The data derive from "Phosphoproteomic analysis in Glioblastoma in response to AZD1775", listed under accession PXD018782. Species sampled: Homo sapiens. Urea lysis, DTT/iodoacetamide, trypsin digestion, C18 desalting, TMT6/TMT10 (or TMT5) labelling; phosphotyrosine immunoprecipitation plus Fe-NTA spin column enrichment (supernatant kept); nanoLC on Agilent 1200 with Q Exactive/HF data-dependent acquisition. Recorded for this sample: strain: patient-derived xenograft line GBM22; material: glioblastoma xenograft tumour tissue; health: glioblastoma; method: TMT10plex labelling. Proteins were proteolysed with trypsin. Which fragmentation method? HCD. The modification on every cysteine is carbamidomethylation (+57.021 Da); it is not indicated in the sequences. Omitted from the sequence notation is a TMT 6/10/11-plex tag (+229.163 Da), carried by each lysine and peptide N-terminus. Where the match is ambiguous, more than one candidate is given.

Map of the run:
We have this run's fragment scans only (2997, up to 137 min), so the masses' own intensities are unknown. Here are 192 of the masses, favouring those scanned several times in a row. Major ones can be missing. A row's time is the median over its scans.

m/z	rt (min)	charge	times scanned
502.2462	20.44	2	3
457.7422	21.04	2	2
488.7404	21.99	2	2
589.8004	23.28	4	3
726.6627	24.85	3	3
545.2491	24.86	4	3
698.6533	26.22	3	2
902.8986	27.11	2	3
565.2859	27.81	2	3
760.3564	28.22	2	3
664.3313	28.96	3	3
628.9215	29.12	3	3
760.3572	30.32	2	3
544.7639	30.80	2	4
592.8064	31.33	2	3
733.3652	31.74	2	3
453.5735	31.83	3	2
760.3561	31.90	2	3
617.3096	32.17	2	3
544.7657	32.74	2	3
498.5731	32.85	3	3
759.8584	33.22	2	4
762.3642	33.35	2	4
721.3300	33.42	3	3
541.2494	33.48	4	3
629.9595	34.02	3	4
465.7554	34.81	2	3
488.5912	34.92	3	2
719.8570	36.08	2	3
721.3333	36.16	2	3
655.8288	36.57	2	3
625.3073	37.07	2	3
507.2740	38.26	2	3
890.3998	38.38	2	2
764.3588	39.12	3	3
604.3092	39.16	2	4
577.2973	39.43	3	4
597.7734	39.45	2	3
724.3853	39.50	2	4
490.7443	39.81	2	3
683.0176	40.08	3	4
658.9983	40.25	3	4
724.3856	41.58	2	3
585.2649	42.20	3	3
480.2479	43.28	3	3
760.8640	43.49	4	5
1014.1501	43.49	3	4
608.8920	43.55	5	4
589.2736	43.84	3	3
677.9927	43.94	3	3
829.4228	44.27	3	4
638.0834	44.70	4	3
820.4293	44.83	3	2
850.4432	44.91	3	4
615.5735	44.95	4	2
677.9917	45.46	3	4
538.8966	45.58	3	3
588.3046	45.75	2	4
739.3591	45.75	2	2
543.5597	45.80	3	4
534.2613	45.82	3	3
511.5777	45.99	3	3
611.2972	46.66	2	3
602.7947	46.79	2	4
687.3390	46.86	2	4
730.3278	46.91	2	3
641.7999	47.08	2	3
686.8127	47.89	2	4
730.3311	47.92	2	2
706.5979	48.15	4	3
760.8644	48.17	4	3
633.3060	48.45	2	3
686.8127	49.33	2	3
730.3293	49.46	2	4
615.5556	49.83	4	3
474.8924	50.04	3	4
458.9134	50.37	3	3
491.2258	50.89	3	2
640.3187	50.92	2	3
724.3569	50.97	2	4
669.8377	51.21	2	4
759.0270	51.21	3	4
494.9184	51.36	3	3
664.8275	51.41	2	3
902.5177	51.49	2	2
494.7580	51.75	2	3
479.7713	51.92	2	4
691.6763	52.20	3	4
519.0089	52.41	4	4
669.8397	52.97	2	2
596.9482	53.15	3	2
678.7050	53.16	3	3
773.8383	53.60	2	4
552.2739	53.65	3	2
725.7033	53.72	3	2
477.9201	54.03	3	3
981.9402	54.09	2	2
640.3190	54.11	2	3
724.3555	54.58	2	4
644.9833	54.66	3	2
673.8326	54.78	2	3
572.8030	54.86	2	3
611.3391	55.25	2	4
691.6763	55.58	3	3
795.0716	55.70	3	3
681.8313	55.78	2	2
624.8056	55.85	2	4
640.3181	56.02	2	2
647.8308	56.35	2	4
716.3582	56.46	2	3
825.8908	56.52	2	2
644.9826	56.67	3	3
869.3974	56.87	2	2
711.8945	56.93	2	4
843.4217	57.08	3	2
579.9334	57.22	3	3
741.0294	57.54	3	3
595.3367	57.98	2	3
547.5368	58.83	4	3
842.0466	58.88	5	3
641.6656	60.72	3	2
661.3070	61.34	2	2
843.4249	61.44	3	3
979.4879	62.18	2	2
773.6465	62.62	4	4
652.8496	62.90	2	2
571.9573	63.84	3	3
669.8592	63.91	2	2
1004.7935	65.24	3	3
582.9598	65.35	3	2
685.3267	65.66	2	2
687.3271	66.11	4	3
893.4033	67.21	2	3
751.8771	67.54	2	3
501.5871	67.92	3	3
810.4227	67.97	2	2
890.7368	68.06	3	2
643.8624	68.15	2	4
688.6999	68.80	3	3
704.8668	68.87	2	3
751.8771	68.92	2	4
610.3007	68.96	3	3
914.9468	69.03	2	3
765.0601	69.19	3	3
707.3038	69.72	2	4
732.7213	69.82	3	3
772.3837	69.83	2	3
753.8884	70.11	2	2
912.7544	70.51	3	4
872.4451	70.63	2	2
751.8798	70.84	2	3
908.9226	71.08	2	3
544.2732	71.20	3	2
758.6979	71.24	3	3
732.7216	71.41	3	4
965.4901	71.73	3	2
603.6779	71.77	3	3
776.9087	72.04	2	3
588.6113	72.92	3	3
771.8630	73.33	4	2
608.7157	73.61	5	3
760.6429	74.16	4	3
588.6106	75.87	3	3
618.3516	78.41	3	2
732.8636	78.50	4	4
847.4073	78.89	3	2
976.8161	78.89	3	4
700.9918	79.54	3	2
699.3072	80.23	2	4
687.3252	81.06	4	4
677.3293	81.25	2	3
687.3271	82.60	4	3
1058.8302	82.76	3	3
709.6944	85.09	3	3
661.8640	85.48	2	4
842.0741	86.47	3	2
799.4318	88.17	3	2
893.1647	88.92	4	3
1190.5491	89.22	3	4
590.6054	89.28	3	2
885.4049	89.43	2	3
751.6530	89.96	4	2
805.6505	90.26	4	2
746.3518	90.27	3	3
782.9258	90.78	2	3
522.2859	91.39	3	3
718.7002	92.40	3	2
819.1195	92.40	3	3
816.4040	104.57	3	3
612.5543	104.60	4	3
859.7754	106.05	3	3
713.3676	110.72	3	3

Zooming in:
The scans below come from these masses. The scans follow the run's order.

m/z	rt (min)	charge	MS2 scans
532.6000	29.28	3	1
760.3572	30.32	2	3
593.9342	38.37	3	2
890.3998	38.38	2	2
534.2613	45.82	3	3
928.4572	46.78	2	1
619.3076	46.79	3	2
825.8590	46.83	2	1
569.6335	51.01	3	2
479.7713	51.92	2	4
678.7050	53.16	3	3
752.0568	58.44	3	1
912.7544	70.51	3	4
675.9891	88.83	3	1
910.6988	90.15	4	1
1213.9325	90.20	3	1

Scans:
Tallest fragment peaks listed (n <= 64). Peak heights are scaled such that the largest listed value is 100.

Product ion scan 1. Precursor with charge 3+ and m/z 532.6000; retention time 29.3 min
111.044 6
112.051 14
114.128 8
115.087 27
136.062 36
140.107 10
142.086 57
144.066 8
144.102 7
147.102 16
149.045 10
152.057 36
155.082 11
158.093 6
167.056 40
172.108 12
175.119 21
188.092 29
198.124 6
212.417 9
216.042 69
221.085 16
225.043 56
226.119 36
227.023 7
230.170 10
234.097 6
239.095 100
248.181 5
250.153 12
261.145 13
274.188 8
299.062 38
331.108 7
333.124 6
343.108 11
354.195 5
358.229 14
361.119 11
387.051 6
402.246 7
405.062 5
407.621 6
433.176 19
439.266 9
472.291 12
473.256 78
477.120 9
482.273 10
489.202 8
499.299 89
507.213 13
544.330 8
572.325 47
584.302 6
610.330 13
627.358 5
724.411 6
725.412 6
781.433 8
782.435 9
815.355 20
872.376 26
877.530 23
Ranking: {"QDVY(ph)GPQPQVR": "near certain, 99%"}
Fragment annotation: 499.299 = y4 | 473.256 = b2 | 216.042 = immonium Y(ph) | 572.325 = b3 | 872.376 = b5 | 175.119 = y1 | 815.355 = b4 | 358.229 = b1 | 610.330 = y5-NH3 | 250.153 = y4^2 | 482.273 = y4-NH3 | 230.170 = tag ion | 544.330 = a3 | 781.433 = y7 | 274.188 = y2 | 402.246 = y3 | 724.411 = y6 | 158.093 = y1-NH3 | 627.358 = y5 | 354.195 = y6-NH3^2

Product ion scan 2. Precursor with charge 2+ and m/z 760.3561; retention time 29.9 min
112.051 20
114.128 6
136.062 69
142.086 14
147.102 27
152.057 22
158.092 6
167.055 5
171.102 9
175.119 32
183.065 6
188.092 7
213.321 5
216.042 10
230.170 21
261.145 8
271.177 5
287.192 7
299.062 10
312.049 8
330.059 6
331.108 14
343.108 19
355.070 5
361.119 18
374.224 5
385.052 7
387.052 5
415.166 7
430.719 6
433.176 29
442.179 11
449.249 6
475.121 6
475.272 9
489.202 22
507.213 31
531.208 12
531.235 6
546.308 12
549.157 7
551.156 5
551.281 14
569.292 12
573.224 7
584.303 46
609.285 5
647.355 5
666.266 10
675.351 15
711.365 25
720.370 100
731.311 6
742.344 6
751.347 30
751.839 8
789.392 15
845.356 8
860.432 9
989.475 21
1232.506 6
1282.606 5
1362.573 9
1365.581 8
Ranking: {"GSTAENAEY(ph)LR": "near certain, 99%"}
Fragment annotation: 175.119 = y1 | 751.347 = p-H2O^2 | 711.365 = p-H3PO4^2 | 230.170 = tag ion | 989.475 = b8 | 675.351 = b5 | 789.392 = b6 | 546.308 = b4 | 216.042 = immonium Y(ph) | 475.272 = b3 | 860.432 = b7 | 845.356 = y6 | 751.839 = p-NH3^2 | 287.192 = b1 | 158.092 = y1-NH3 | 1232.506 = b9 | 531.235 = y3 | 731.311 = y5 | 374.224 = b2 | 647.355 = a5 | 271.177 = y2-NH3

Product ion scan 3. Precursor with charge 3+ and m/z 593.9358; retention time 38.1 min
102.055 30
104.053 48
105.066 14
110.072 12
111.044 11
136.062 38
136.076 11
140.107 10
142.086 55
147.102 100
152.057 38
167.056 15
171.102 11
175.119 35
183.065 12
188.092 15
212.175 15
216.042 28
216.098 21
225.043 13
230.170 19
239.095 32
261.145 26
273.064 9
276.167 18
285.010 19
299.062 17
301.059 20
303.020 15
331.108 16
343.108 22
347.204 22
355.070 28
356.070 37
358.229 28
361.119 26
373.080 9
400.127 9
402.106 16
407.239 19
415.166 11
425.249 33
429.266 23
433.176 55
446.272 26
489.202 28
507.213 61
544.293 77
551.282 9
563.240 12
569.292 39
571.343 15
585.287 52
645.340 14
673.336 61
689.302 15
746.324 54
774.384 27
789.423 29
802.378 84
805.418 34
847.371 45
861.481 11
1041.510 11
Ranking: {"QADEEMTGY(ph)VATR": "near certain, 99%"}
Fragment annotation: 802.378 = b5 | 544.293 = b3 | 673.336 = b4 | 746.324 = y6 | 104.053 = immonium M | 847.371 = y7 | 175.119 = y1 | 102.055 = immonium E | 216.042 = immonium Y(ph) | 358.229 = b1 | 774.384 = a5 | 446.272 = y4 | 429.266 = b2 | 347.204 = y3 | 230.170 = tag ion | 276.167 = y2 | 402.106 = TGY(ph) internal | 689.302 = y5 | 645.340 = a4 | 136.076 = immonium Y | 400.127 = GY(ph)V internal

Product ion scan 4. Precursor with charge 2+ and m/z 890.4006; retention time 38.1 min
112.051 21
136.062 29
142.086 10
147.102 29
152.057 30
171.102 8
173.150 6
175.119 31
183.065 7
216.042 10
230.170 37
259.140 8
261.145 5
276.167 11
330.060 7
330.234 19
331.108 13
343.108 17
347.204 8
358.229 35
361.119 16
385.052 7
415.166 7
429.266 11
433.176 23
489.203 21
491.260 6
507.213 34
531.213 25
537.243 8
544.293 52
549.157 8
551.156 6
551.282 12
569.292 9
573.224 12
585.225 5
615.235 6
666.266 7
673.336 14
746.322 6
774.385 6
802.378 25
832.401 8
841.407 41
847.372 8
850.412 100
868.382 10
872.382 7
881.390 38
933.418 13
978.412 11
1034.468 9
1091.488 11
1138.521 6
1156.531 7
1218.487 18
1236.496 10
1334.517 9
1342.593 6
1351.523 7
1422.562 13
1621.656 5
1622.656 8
Same neutral mass as scan 3, in a different charge state and at about the same time. Recurring here: that scan's b3, b4, b5, y1, y2, y3, y6 and y7.
Ranking: {"QADEEMTGY(ph)VATR": "near certain, 99%"}
Fragment annotation: 544.293 = b3 | 841.407 = p-H3PO4^2 | 881.390 = p-H2O^2 | 230.170 = tag ion | 358.229 = b1 | 175.119 = y1 | 802.378 = b5 | 330.234 = a1 | 1218.487 = y10-H2O | 343.108 = Y(ph)V internal | 673.336 = b4 | 933.418 = b6 | 1422.562 = y12 | 276.167 = y2 | 978.412 = y8 | 429.266 = b2 | 1091.488 = b8 | 1236.496 = y10 | 216.042 = immonium Y(ph) | 1034.468 = b7 | 1334.517 = b9 | 259.140 = y2-NH3 | 847.372 = y7 | 347.204 = y3 | 1351.523 = y11 | 746.322 = y6 | 774.385 = a5

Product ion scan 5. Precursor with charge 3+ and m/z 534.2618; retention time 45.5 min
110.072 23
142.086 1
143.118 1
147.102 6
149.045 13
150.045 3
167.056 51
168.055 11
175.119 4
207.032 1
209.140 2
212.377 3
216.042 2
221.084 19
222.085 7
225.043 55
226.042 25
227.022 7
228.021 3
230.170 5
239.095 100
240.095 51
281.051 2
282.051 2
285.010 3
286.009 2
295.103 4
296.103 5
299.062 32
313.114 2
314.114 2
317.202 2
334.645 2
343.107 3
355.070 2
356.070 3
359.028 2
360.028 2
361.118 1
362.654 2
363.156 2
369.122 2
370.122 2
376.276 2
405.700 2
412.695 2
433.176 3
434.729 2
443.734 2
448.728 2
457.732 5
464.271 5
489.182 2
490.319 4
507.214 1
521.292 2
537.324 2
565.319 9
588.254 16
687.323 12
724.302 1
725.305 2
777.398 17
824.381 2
Ranking: {"SFTPDHVVY(ph)AR": "near certain, 99%"}
Fragment annotation: 110.072 = immonium H | 777.398 = b5 | 588.254 = y4 | 687.323 = y5 | 565.319 = b3 | 230.170 = tag ion | 457.732 = b6^2 | 464.271 = b2 | 175.119 = y1 | 489.182 = y3 | 824.381 = y6 | 216.042 = immonium Y(ph) | 448.728 = b6-H2O^2 | 317.202 = b1 | 412.695 = y6^2 | 537.324 = a3

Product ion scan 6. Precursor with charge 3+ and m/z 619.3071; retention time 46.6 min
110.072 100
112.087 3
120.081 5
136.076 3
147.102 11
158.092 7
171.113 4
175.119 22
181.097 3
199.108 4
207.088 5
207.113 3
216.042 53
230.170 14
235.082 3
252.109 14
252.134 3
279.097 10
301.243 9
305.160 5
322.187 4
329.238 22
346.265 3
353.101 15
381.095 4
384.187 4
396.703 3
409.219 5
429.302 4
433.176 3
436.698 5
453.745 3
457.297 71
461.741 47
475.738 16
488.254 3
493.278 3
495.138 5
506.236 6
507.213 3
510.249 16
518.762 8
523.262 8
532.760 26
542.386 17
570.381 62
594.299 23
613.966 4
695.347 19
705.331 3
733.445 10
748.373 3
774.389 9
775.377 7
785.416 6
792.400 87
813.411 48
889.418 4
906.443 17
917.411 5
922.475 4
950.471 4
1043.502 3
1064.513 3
Ranking: {"VQIY(ph)HNPTANSFR": "near certain, 99%"}
Fragment annotation: 110.072 = immonium H | 792.400 = y7 | 457.297 = b2 | 570.381 = b3 | 216.042 = immonium Y(ph) | 813.411 = b4 | 532.760 = b6^2 | 594.299 = y5 | 175.119 = y1 | 329.238 = b1 | 695.347 = y6 | 906.443 = y8 | 542.386 = a3 | 475.738 = b5^2 | 353.101 = Y(ph)H-CO internal | 230.170 = tag ion | 252.109 = HN internal | 774.389 = y7-H2O | 301.243 = a1 | 523.262 = y4 | 775.377 = y7-NH3 | 158.092 = y1-NH3 | 506.236 = y4-NH3 | 785.416 = a4 | 120.081 = immonium F | 409.219 = y3 | 305.160 = y2-NH3 | 495.138 = Y(ph)HN internal | 171.113 = PT-CO internal | 950.471 = b5 | 384.187 = NPTA internal | 199.108 = PT internal | 322.187 = y2 | 381.095 = Y(ph)H internal | 429.302 = a2 | 922.475 = a5 | 889.418 = y8-NH3 | 1043.502 = y9 | 1064.513 = b6 | 396.703 = y7^2 | 136.076 = immonium Y | 112.087 = immonium R-NH3 | 181.097 = PT-H2O internal

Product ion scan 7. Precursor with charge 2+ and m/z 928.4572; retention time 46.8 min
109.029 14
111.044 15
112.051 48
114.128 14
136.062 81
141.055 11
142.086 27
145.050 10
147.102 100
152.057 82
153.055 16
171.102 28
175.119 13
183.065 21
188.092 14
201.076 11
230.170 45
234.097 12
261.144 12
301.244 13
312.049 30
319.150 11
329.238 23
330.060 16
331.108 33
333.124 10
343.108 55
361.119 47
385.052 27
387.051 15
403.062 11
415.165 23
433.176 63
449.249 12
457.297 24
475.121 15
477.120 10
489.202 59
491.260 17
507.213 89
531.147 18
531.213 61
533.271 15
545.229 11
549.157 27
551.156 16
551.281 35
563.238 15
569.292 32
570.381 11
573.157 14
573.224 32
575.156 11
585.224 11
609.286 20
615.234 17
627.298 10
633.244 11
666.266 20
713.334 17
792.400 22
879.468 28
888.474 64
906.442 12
Same neutral mass as scan 6, at another charge and at about the same time. The peaks in common include that scan's b1, b2, b3, y1, y7 and y8.
Ranking: {"VQIY(ph)HNPTANSFR": "very likely, 90%"}
Fragment annotation: 230.170 = tag ion | 879.468 = p-H3PO4^2 | 457.297 = b2 | 329.238 = b1 | 792.400 = y7 | 175.119 = y1 | 301.244 = a1 | 906.442 = y8 | 570.381 = b3

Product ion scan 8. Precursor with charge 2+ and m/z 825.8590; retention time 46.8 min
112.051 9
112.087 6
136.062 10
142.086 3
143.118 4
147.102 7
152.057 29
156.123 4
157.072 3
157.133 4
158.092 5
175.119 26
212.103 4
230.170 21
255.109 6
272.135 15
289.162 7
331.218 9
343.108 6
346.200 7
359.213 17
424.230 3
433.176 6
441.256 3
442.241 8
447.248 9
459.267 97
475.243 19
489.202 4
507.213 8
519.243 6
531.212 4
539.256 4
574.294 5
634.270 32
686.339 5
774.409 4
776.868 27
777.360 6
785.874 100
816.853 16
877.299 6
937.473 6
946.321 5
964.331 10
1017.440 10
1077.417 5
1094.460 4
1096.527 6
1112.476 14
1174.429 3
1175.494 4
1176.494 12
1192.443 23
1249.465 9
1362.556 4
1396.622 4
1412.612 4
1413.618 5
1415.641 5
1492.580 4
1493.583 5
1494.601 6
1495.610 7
Ranking: {"ECDY(ph)SIDGINR": "near certain, 99%"}
Fragment annotation: 459.267 = y4 | 634.270 = b3 | 776.868 = p-H3PO4^2 | 175.119 = y1 | 1192.443 = b7 | 230.170 = tag ion | 359.213 = b1 | 816.853 = p-H2O^2 | 272.135 = y2-NH3 | 964.331 = b5 | 1017.440 = y8 | 331.218 = a1 | 1249.465 = b8 | 442.241 = y4-NH3 | 289.162 = y2 | 877.299 = b4 | 112.087 = immonium R-NH3 | 519.243 = b2 | 946.321 = b5-H2O | 158.092 = y1-NH3 | 1077.417 = b6 | 574.294 = y5 | 774.409 = y7 | 1362.556 = b9 | 441.256 = y4-H2O | 1174.429 = b7-H2O

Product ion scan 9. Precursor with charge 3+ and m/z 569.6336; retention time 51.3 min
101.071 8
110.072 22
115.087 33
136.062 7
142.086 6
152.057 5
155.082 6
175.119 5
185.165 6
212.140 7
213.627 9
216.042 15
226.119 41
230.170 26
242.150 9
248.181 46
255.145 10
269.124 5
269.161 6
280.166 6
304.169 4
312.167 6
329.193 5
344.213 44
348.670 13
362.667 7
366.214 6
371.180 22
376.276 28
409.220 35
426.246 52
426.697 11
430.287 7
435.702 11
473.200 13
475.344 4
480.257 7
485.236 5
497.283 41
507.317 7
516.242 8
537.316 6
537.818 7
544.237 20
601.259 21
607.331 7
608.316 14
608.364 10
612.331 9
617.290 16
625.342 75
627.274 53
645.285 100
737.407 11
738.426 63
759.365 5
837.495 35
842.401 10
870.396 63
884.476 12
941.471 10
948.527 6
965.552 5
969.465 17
Ranking: {"Y(ph)ATPQVIQAPGPR": "near certain, 99%"}
Fragment annotation: 645.285 = b3 | 625.342 = y6 | 738.426 = y7 | 870.396 = b5 | 627.274 = b3-H2O | 426.246 = y4 | 497.283 = y5 | 226.119 = PQ internal | 837.495 = y8 | 409.220 = y4-NH3 | 230.170 = tag ion | 544.237 = b2 | 969.465 = b6 | 617.290 = a3 | 216.042 = immonium Y(ph) | 608.316 = y6-NH3 | 473.200 = b1 | 941.471 = a6 | 842.401 = a5 | 255.145 = y2-NH3 | 213.627 = y4^2 | 242.150 = IQ internal | 101.071 = immonium Q | 516.242 = a2 | 480.257 = y5-NH3 | 155.082 = PG internal | 312.167 = y3-NH3 | 948.527 = y9-NH3 | 965.552 = y9 | 175.119 = y1 | 329.193 = y3

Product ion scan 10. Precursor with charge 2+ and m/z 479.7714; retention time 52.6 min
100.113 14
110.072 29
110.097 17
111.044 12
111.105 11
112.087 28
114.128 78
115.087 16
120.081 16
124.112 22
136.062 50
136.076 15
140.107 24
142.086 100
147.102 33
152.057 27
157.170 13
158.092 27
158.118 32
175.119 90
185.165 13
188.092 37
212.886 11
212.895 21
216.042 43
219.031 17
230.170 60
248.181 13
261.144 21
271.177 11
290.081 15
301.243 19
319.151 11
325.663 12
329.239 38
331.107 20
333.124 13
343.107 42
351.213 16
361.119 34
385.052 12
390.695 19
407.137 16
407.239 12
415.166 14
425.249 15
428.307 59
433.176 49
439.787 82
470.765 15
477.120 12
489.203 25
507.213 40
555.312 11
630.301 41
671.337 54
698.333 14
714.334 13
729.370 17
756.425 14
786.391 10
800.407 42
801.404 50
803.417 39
Ranking: not identified

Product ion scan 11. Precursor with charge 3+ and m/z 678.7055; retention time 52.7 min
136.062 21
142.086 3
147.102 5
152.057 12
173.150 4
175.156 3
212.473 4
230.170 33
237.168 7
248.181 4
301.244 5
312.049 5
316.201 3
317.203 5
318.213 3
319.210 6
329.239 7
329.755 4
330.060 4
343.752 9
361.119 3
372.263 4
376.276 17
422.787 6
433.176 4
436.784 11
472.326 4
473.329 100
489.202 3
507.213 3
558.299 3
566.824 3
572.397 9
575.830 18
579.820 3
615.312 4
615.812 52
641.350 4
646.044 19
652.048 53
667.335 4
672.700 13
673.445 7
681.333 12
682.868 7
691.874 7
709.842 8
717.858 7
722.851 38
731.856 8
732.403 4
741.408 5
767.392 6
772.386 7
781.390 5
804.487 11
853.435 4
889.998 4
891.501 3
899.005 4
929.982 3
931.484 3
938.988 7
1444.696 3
Ranking: {"VKGEY(ph)DMTVPK": "near certain, 99%"}
Fragment annotation: 473.329 = y2 | 615.812 = b6^2 | 722.851 = b8-H2O^2 | 230.170 = tag ion | 646.044 = p-H3PO4^3 | 376.276 = y1 | 672.700 = p-H2O^3 | 681.333 = b7^2 | 436.784 = b4^2 | 804.487 = y5 | 572.397 = y3 | 343.752 = b2^2 | 731.856 = b8^2 | 329.239 = b1 | 772.386 = b9-H2O^2 | 237.168 = y2^2 | 673.445 = y4 | 781.390 = b9^2 | 301.244 = a1 | 372.263 = b3^2 | 853.435 = y10^2 | 558.299 = b5^2 | 1444.696 = b8-H2O

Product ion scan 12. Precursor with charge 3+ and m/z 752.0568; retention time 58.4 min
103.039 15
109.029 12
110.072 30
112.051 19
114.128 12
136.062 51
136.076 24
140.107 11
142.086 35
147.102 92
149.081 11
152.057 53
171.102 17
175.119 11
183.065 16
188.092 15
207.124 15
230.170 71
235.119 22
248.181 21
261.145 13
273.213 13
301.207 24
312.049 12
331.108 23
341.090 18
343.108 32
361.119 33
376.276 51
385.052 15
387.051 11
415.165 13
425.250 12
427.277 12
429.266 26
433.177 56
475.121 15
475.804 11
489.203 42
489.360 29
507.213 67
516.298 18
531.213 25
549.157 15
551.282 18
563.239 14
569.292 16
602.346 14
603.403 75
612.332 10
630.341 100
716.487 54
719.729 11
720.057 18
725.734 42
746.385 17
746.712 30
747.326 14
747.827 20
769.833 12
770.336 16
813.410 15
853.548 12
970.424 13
Ranking: {"AQSNPY(ph)YNGPHLNLK": "very likely, 95%"}
Fragment annotation: 630.341 = b4 | 603.403 = y3 | 230.170 = tag ion | 716.487 = y4 | 376.276 = y1 | 110.072 = immonium H | 489.360 = y2 | 429.266 = b2 | 136.076 = immonium Y | 301.207 = b1 | 516.298 = b3 | 770.336 = b11^2 isotope | 602.346 = a4 | 273.213 = a1 | 970.424 = b6 | 853.548 = y5 | 769.833 = b11^2 | 427.277 = y5^2 | 475.804 = y6^2 | 612.332 = b4-H2O

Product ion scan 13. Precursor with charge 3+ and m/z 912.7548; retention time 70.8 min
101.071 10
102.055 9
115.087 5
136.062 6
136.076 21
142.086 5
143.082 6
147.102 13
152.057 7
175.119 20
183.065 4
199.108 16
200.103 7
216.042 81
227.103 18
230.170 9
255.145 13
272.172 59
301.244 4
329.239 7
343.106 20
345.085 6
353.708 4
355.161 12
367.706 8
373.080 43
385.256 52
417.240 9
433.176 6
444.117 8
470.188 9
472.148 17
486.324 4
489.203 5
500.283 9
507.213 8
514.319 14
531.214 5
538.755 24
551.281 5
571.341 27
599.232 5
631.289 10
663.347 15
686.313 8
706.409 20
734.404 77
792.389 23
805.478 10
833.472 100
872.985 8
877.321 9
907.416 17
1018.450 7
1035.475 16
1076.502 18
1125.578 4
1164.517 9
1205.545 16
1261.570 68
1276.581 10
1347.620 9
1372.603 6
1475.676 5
Ranking: {"VGQGYVY(ph)EAAQPEQDEYDIPR": "near certain, 99%"}
Fragment annotation: 833.472 = b6 | 216.042 = immonium Y(ph) | 734.404 = b5 | 1261.570 = y10 | 272.172 = y2 | 385.256 = y3 | 373.080 = Y(ph)E internal | 571.341 = b4 | 792.389 = y6 | 136.076 = immonium Y | 706.409 = a5 | 175.119 = y1 | 343.106 = VY(ph) internal | 227.103 = PE internal | 1076.502 = b7 | 907.416 = y7 | 472.148 = VY(ph)E internal | 1035.475 = y8 | 199.108 = PE-CO internal | 1205.545 = b8 | 663.347 = y5 | 514.319 = b3 | 255.145 = y2-NH3 | 355.161 = QPE internal | 1276.581 = b9 | 101.071 = immonium Q | 631.289 = y10^2 | 805.478 = a6 | 470.188 = PEQD internal | 230.170 = tag ion | 500.283 = y4 | 102.055 = immonium E | 1347.620 = b10 | 1164.517 = y9 | 686.313 = y11-H2O^2 | 444.117 = Y(ph)EA internal | 329.239 = b1 | 1018.450 = y8-NH3 | 200.103 = AQ internal | 143.082 = AA internal | 345.085 = Y(ph)E-CO internal | 1372.603 = y11-NH3 | 1475.676 = b11 | 599.232 = PEQDE internal | 115.087 = AA-CO internal | 301.244 = a1 | 486.324 = a3

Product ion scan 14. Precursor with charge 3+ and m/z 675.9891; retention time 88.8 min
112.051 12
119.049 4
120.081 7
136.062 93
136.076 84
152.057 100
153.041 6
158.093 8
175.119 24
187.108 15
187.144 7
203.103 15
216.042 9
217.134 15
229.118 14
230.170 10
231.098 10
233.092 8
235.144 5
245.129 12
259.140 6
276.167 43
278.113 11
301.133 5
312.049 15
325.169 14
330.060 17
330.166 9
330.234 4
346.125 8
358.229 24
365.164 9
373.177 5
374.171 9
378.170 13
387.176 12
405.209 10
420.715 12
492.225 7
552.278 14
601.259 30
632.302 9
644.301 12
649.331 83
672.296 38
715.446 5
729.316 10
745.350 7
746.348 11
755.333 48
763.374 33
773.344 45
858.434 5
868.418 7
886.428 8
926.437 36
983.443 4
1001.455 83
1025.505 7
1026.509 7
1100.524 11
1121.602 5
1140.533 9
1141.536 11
Ranking: {"QY(ph)ATLDVYNPFETR": "near certain, 99%"}
Fragment annotation: 136.076 = immonium Y | 649.331 = y5 | 1001.455 = b6 | 755.333 = b4-H2O | 773.344 = b4 | 276.167 = y2 | 672.296 = b3 | 926.437 = y7 | 763.374 = y6 | 601.259 = b2 | 175.119 = y1 | 358.229 = b1 | 217.134 = PF-CO internal | 203.103 = ET-CO internal | 325.169 = y5^2 | 229.118 = LD internal | 552.278 = y4 | 245.129 = PF internal | 644.301 = a3 | 1100.524 = b7 | 278.113 = YN internal | 746.348 = y6-NH3 | 1141.536 = y9 isotope | 405.209 = y3 | 231.098 = ET internal | 230.170 = tag ion | 374.171 = PFE internal | 330.166 = TLD internal | 632.302 = y5-NH3 | 1140.533 = y9 | 216.042 = immonium Y(ph) | 886.428 = b5 | 158.093 = y1-NH3 | 1026.509 = y8 isotope | 745.350 = a4 | 868.418 = b5-H2O | 1025.505 = y8 | 120.081 = immonium F | 259.140 = y2-NH3 | 858.434 = a5 | 983.443 = b6-H2O | 330.234 = a1

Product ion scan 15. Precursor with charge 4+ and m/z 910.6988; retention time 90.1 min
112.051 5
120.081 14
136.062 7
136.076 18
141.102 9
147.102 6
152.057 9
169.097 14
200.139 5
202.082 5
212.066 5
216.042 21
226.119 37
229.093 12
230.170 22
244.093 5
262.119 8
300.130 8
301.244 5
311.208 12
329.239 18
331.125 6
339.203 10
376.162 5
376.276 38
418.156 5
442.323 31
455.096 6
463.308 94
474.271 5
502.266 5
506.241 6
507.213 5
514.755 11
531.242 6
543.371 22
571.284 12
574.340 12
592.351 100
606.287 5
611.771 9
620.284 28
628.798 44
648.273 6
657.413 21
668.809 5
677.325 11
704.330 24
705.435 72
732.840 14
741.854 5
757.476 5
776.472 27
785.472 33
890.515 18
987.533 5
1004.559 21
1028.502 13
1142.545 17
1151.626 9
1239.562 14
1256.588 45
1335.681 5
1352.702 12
Ranking: {"VITNQY(ph)NNPAGLYSSENISNFNNALESK": "near certain, 99%"}
Fragment annotation: 592.351 = y3 | 463.308 = y2 | 705.435 = y4 | 1256.588 = b8 | 376.276 = y1 | 226.119 = PAG internal | 785.472 = b5 | 442.323 = b2 | 776.472 = y5 | 543.371 = b3 | 230.170 = tag ion | 216.042 = immonium Y(ph) | 657.413 = b4 | 1004.559 = y7 | 136.076 = immonium Y | 890.515 = y6 | 329.239 = b1 | 1142.545 = b7 | 1239.562 = b8-NH3 | 120.081 = immonium F | 169.097 = PA internal | 1028.502 = b6 | 1352.702 = y10 | 229.093 = NN internal | 574.340 = y3-H2O | 339.203 = PAGL internal | 141.102 = PA-CO internal | 1151.626 = y8 | 262.119 = NF internal | 300.130 = NNA internal | 331.125 = SEN internal | 202.082 = SN internal | 987.533 = y7-NH3 | 301.244 = a1 | 502.266 = PAGLY internal | 418.156 = SSEN internal | 376.162 = NFN internal | 244.093 = EN internal | 757.476 = a5 | 1335.681 = y10-NH3

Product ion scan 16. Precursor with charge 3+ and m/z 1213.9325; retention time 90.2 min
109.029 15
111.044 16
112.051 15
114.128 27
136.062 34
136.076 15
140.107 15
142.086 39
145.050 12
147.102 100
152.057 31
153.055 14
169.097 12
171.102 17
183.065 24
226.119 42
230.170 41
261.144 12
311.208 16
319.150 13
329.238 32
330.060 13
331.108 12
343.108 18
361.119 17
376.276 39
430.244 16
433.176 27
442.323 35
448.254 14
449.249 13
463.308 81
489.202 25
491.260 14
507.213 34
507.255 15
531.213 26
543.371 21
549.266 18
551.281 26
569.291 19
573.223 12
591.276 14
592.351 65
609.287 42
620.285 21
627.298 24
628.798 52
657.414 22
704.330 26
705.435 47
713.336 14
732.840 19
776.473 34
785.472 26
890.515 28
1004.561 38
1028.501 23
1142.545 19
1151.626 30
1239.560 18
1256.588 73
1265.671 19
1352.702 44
The same neutral mass as scan 15, in a different charge state and at about the same time. Shared peaks include that scan's y2, y3, y4, y5, y6, y7, y8 and y10.
Ranking: {"VITNQY(ph)NNPAGLYSSENISNFNNALESK": "near certain, 99%"}
Fragment annotation: 463.308 = y2 | 1256.588 = b8 | 592.351 = y3 | 705.435 = y4 | 1352.702 = y10 | 226.119 = PAG internal | 230.170 = tag ion | 376.276 = y1 | 1004.561 = y7 | 442.323 = b2 | 776.473 = y5 | 329.238 = b1 | 1151.626 = y8 | 890.515 = y6 | 785.472 = b5 | 1028.501 = b6 | 657.414 = b4 | 543.371 = b3 | 1142.545 = b7 | 1265.671 = y9 | 1239.560 = b8-NH3 | 136.076 = immonium Y | 169.097 = PA internal

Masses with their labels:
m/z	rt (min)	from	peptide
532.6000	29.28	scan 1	QDVY(ph)GPQPQVR
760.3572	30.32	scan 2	GSTAENAEY(ph)LR
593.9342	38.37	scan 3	QADEEMTGY(ph)VATR
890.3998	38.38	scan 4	QADEEMTGY(ph)VATR
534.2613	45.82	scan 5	SFTPDHVVY(ph)AR
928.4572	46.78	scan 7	VQIY(ph)HNPTANSFR
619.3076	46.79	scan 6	VQIY(ph)HNPTANSFR
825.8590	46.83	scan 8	ECDY(ph)SIDGINR
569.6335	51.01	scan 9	Y(ph)ATPQVIQAPGPR
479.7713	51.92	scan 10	unknown
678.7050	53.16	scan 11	VKGEY(ph)DMTVPK
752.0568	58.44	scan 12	AQSNPY(ph)YNGPHLNLK
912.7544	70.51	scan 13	VGQGYVY(ph)EAAQPEQDEYDIPR
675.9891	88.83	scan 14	QY(ph)ATLDVYNPFETR
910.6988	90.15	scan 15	VITNQY(ph)NNPAGLYSSENISNFNNALESK
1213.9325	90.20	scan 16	VITNQY(ph)NNPAGLYSSENISNFNNALESK